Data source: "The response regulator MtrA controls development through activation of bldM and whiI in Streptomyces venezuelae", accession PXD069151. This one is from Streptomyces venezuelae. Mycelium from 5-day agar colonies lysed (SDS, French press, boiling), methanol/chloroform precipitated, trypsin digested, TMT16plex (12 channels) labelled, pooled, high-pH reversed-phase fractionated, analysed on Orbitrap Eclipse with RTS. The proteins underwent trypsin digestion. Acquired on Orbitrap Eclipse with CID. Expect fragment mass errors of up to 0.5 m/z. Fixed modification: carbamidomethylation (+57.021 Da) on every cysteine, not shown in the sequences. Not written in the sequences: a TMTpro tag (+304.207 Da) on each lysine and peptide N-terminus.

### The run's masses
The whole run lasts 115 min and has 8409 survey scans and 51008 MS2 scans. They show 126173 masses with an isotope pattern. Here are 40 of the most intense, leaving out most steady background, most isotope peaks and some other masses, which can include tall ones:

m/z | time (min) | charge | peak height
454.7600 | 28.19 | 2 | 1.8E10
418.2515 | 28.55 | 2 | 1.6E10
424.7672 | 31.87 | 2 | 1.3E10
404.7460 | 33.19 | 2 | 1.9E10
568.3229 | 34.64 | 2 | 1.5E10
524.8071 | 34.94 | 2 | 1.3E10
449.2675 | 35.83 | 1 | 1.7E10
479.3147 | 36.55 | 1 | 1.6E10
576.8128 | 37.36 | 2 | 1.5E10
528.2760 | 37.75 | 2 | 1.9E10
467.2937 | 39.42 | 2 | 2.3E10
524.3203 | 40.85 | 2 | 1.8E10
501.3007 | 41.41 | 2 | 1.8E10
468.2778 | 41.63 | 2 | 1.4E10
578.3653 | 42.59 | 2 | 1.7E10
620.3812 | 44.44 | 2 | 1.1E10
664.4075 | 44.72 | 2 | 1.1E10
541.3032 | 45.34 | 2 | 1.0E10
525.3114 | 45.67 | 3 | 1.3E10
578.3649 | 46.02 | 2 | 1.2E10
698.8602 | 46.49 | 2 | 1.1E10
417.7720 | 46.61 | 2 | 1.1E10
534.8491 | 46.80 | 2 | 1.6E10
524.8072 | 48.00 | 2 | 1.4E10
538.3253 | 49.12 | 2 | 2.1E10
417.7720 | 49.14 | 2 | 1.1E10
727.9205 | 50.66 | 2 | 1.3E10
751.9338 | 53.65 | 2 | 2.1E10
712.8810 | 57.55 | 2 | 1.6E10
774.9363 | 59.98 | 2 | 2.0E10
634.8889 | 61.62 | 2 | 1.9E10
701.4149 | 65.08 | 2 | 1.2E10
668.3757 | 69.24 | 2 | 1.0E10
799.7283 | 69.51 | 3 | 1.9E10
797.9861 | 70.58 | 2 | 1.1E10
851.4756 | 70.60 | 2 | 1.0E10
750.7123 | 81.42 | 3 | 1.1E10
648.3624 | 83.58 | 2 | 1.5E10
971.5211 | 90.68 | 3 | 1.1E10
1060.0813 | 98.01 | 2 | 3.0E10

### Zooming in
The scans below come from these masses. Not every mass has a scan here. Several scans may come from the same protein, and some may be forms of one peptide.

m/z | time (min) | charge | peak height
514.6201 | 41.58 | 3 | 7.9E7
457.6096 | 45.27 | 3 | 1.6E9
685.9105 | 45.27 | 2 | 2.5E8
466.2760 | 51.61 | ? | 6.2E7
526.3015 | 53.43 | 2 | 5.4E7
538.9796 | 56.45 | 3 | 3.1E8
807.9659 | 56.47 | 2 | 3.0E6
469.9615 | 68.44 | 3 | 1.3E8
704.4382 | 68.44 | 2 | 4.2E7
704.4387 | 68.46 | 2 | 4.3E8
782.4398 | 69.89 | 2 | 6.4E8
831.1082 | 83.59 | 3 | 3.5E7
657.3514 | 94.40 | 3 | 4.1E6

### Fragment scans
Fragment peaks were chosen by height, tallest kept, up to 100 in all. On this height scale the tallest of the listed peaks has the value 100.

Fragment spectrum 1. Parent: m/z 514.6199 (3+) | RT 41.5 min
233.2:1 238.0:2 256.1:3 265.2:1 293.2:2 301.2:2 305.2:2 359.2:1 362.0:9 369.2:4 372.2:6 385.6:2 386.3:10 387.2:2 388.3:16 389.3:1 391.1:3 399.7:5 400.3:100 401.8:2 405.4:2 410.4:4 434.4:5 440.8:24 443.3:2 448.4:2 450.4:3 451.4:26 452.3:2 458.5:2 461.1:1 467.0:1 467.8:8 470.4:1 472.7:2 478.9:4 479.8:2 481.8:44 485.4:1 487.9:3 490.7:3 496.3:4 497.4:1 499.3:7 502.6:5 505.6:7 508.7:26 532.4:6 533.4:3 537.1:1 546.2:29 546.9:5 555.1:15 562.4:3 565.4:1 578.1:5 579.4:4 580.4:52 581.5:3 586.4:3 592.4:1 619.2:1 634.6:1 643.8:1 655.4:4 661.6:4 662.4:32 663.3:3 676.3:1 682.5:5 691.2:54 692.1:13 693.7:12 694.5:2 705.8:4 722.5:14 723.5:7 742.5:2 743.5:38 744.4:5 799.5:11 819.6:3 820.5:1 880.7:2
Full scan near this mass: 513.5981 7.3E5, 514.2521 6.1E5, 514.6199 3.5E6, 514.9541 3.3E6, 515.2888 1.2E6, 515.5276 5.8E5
Best match: EVEHYEK (prob. 99%)
Protein: glycerol-3-phosphate dehydrogenase (DEJ50_19785, A0A5P2D695)
Interpreted peaks: 451.4 [y1 +K], 580.4 [y2 +E], 743.5 [y3 +Y], 440.8 [y4^2 +H], 555.1 [y6^2 +VE], 662.4 [b3 +EVE], 799.5 [b4 +H], 400.3 [b4^2], 481.8 [b5^2 +Y], 562.4 [y2-H2O], 508.7 [prec-H2O^3], 452.3 [y1 iso1], 581.5 [y2 iso1], 663.3 [b3 iso1], 744.4 [y3 iso1]

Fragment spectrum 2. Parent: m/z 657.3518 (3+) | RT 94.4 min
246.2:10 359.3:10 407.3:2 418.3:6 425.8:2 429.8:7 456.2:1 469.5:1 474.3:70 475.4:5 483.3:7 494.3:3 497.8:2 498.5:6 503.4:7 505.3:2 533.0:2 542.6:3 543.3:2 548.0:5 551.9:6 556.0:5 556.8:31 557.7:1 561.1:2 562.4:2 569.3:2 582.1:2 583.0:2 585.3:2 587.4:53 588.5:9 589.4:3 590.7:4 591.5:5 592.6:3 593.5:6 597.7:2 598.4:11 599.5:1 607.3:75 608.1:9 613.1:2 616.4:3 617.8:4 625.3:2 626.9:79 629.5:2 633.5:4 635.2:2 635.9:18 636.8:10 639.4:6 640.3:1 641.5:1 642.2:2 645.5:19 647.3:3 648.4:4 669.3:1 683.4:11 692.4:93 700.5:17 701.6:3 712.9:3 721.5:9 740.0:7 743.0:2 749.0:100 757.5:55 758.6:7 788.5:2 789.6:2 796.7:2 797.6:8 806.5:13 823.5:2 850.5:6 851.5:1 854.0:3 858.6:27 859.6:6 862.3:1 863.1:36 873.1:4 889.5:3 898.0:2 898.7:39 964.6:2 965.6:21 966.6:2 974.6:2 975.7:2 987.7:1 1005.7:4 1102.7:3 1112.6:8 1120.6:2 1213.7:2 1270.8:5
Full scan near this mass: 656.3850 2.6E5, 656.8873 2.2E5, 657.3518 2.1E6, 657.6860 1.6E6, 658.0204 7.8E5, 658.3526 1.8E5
Best match: ISSEEDFTGLLDLAR (prob. 99%)
Protein: Amidohydrolase (DEJ46_32935, A0A5P2B080)
Interpreted peaks: 246.2 [y2 +AR], 359.3 [y3 +L], 474.3 [y4 +D], 587.4 [y5 +L], 700.5 [y6 +L], 757.5 [y7 +G], 858.6 [y8 +T], 429.8 [y8^2], 1005.7 [y9 +F], 503.4 [y9^2], 625.3 [y11^2 +ED], 418.3 [b1 +I], 505.3 [b2 +S], 721.5 [b4 +SE], 850.5 [b5 +E], 965.6 [b6 +D], 1112.6 [b7 +F], 556.8 [b7^2], 1213.7 [b8 +T], 607.3 [b8^2], 1270.8 [b9 +G], 635.9 [b9^2], 692.4 [b10^2 +L], 749.0 [b11^2 +L], 806.5 [b12^2 +D], 863.1 [b13^2 +L], 898.7 [b14^2 +A], 1102.7 [y10-H2O], 598.4 [b8-H2O^2], 626.9 [b9-H2O^2], 740.0 [b11-H2O^2], 797.6 [b12-H2O^2], 854.0 [b13-H2O^2], 889.5 [b14-H2O^2], 683.4 [b10-H2O^2 or y6-NH3], 475.4 [y4 iso1], 588.5 [y5 iso1], 701.6 [y6 iso1], 758.6 [y7 iso1], 851.5 [b5 iso1], 859.6 [y8 iso1], 966.6 [b6 iso1]

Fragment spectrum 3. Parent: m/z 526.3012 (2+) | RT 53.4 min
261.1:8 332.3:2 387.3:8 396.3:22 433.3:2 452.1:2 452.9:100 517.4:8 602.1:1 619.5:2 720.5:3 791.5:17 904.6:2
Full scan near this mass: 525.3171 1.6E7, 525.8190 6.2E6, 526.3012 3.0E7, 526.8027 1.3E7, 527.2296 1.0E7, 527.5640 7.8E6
Best match: TAAATALE (prob. 99%)
Protein: Gram-positive cocci surface proteins LPxTG domain-containing protein (DEJ46_30535, A0A5P2B3J5)
Interpreted peaks: 261.1 [y2 +LE], 332.3 [y3 +A], 433.3 [y4 +T], 619.5 [b4], 720.5 [b5 +T], 791.5 [b6 +A], 904.6 [b7 +L], 517.4 [prec-H2O^2]

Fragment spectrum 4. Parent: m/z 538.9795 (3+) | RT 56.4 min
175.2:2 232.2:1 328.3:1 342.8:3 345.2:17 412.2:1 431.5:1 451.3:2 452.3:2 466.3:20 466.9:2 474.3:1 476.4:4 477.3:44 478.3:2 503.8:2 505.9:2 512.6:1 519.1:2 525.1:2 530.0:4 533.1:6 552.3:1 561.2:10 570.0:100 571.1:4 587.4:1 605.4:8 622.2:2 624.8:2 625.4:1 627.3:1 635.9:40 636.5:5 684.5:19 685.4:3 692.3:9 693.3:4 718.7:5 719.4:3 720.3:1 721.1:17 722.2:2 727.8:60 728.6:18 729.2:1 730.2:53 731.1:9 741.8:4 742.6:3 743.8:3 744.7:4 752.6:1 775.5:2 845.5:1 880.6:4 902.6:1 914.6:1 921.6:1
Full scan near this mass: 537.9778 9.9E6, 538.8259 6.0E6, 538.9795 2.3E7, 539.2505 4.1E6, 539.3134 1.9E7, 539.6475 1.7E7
Best match: GDQLGRPLELGR (prob. 99%)
Protein: ATP-dependent helicase (DEJ49_27305, A0A5P2CQB3)
Interpreted peaks: 345.2 [y3 +LGR], 684.5 [y6 +PLE], 342.8 [y6^2], 570.0 [y10^2], 477.3 [b2 +GD], 605.4 [b3 +Q], 466.3 [b6^2 +LGR], 635.9 [b9^2 +PLE], 692.3 [b10^2 +L], 721.1 [b11^2 +G], 880.6 [y8-NH3], 561.2 [y10-H2O^2], 533.1 [prec-H2O^3], 478.3 [b2 iso1], 685.4 [y6 iso1]

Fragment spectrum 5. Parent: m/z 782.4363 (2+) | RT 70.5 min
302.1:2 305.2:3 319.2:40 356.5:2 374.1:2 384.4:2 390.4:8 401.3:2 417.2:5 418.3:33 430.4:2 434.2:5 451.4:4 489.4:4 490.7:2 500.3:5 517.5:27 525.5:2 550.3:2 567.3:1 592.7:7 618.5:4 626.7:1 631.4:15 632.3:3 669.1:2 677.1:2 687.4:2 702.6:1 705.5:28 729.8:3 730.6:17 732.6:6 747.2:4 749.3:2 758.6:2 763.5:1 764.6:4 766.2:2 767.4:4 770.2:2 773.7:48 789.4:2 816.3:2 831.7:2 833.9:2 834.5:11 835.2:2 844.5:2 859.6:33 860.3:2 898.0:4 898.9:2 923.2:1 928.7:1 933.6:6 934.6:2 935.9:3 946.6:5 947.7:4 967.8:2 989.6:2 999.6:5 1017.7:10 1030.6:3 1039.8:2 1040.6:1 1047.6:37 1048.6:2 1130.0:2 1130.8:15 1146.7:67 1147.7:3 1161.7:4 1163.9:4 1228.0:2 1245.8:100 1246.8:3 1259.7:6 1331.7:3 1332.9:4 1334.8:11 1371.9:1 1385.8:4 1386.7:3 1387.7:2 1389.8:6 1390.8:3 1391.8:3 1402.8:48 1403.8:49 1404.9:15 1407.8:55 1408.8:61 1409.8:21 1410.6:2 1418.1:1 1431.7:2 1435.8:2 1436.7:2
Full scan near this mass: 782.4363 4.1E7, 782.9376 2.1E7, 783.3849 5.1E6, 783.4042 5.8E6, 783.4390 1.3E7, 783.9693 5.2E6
Best match: LVNVESAIDSGR (prob. 99%)
Protein: Acyl-CoA dehydrogenase (DEJ46_06500, A0A5P2ALR6)
Interpreted peaks: 319.2 [y3 +SGR], 434.2 [y4 +D], 618.5 [y6 +AI], 705.5 [y7 +S], 834.5 [y8 +E], 933.6 [y9 +V], 1047.6 [y10 +N], 1146.7 [y11 +V], 418.3 [b1 +L], 517.5 [b2 +V], 631.4 [b3 +N], 730.6 [b4 +V], 859.6 [b5 +E], 946.6 [b6 +S], 1017.7 [b7 +A], 1130.8 [b8 +I], 1245.8 [b9 +D], 1332.9 [b10 +S], 1389.8 [b11 +G], 417.2 [y4-NH3], 687.4 [y7-H2O], 1030.6 [y10-NH3], 999.6 [b7-H2O], 390.4 [a1], 489.4 [a2], 831.7 [a5], 773.7 [prec-H2O^2], 632.3 [b3 iso1], 934.6 [y9 iso1], 1048.6 [y10 iso1], 1147.7 [y11 iso1], 1246.8 [b9 iso1], 1390.8 [b11 iso1]

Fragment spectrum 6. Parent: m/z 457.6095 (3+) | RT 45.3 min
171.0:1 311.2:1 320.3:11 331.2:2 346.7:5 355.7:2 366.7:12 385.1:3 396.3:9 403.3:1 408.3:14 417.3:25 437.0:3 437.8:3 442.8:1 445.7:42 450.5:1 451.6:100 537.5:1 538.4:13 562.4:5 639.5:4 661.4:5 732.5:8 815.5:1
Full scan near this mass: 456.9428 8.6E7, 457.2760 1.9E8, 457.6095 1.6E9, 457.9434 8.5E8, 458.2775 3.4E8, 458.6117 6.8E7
Best match: AADVATSK (prob. 99%)
Protein: Gram-positive cocci surface proteins LPxTG domain-containing protein (DEJ46_30535, A0A5P2B3J5)
Interpreted peaks: 538.4 [y2 +SK], 639.5 [y3 +T], 320.3 [y3^2], 355.7 [y4^2 +A], 562.4 [b3 +AAD], 661.4 [b4 +V], 331.2 [b4^2], 732.5 [b5 +A], 366.7 [b5^2], 417.3 [b6^2 +T], 396.3 [y5-H2O^2], 408.3 [b6-H2O^2]

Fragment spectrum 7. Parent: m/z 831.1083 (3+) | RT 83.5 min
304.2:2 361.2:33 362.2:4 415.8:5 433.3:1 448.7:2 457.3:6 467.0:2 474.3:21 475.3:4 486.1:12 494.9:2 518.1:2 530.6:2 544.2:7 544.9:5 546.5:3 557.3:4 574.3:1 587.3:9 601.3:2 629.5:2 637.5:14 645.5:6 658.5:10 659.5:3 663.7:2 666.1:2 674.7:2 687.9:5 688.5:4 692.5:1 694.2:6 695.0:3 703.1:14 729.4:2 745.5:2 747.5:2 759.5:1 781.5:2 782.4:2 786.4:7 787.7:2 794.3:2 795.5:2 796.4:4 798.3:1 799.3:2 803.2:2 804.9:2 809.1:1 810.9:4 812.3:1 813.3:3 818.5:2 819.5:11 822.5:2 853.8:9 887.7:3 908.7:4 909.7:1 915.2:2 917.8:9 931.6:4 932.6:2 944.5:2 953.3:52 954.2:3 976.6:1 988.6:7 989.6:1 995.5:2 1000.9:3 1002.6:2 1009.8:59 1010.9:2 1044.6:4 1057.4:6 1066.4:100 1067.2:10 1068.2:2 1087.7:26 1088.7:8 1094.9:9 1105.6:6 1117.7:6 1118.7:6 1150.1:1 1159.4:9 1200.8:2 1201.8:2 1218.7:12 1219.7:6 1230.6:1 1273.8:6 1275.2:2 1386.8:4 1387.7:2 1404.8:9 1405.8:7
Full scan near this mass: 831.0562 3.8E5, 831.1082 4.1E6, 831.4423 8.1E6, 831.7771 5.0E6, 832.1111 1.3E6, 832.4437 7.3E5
Best match: QIVNATGVWTDDTQALIGER (prob. 99%)
Protein: glycerol-3-phosphate dehydrogenase (DEJ50_19785, A0A5P2D695)
Interpreted peaks: 361.2 [y3 +GER], 474.3 [y4 +I], 587.3 [y5 +L], 658.5 [y6 +A], 786.4 [y7 +Q], 887.7 [y8 +T], 1002.6 [y9 +D], 1117.7 [y10 +D], 1218.7 [y11 +T], 1404.8 [y12 +W], 703.1 [y12^2], 546.5 [b2 +QI], 645.5 [b3 +V], 931.6 [b6 +NAT], 988.6 [b7 +G], 1087.7 [b8 +V], 1273.8 [b9 +W], 637.5 [b9^2], 687.9 [b10^2 +T], 745.5 [b11^2 +D], 853.8 [b13^2 +DT], 917.8 [b14^2 +Q], 953.3 [b15^2 +A], 1009.8 [b16^2 +L], 1066.4 [b17^2 +I], 1094.9 [b18^2 +G], 1159.4 [b19^2 +E], 457.3 [y4-NH3], 362.2 [y3 iso1], 475.3 [y4 iso1], 659.5 [y6 iso1], 932.6 [b6 iso1], 989.6 [b7 iso1], 1088.7 [b8 iso1], 1118.7 [y10 iso1], 1219.7 [y11 iso1], 1405.8 [y12 iso1]

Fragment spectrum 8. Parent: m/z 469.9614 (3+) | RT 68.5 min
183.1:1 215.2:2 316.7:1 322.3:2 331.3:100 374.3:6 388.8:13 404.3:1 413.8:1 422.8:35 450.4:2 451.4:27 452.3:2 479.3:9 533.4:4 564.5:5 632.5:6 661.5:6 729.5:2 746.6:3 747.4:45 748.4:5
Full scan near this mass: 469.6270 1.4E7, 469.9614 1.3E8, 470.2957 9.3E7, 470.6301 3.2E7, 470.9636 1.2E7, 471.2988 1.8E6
Best match: VEVDPLK (prob. 99%)
Protein: Gram-positive cocci surface proteins LPxTG domain-containing protein (DEJ46_30535, A0A5P2B3J5)
Interpreted peaks: 451.4 [y1 +K], 564.5 [y2 +L], 661.5 [y3 +P], 331.3 [y3^2], 388.8 [y4^2 +D], 404.3 [b1 +V], 533.4 [b2 +E], 632.5 [b3 +V], 747.4 [b4 +D], 374.3 [b4^2], 422.8 [b5^2 +P], 479.3 [b6^2 +L], 729.5 [b4-H2O], 452.3 [y1 iso1], 748.4 [b4 iso1]

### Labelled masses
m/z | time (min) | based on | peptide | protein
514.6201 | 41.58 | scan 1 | EVEHYEK | glycerol-3-phosphate dehydrogenase (A0A5P2D695)
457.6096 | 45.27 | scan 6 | AADVATSK | Gram-positive cocci surface proteins LPxTG domain-containing protein (A0A5P2B3J5)
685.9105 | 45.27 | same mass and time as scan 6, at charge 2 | AADVATSK | Gram-positive cocci surface proteins LPxTG domain-containing protein (A0A5P2B3J5)
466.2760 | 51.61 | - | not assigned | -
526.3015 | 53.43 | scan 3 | TAAATALE | Gram-positive cocci surface proteins LPxTG domain-containing protein (A0A5P2B3J5)
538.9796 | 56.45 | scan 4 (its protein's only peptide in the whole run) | GDQLGRPLELGR | ATP-dependent helicase (A0A5P2CQB3) (rests on one peptide)
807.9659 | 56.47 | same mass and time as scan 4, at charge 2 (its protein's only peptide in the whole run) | GDQLGRPLELGR | ATP-dependent helicase (A0A5P2CQB3) (rests on one peptide)
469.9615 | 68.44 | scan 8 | VEVDPLK | Gram-positive cocci surface proteins LPxTG domain-containing protein (A0A5P2B3J5)
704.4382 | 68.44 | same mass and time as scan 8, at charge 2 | VEVDPLK | Gram-positive cocci surface proteins LPxTG domain-containing protein (A0A5P2B3J5)
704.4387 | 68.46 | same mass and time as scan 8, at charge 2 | VEVDPLK | Gram-positive cocci surface proteins LPxTG domain-containing protein (A0A5P2B3J5)
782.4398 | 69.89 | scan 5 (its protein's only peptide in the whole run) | LVNVESAIDSGR | Acyl-CoA dehydrogenase (A0A5P2ALR6) (rests on one peptide)
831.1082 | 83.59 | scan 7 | QIVNATGVWTDDTQALIGER | glycerol-3-phosphate dehydrogenase (A0A5P2D695)
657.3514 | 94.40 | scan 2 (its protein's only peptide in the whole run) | ISSEEDFTGLLDLAR | Amidohydrolase (A0A5P2B080) (rests on one peptide)

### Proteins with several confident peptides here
- Scans 1 and 7: 2 peptides of glycerol-3-phosphate dehydrogenase (DEJ50_19785, A0A5P2D695). These scans cover residues 231-250 and 532-538 of its 568 residues.
- Scans 3, 6 and 8: 3 peptides of Gram-positive cocci surface proteins LPxTG domain-containing protein (DEJ46_30535, A0A5P2B3J5). These scans cover residues 99-106, 201-208 and 211-217 of its 335 residues.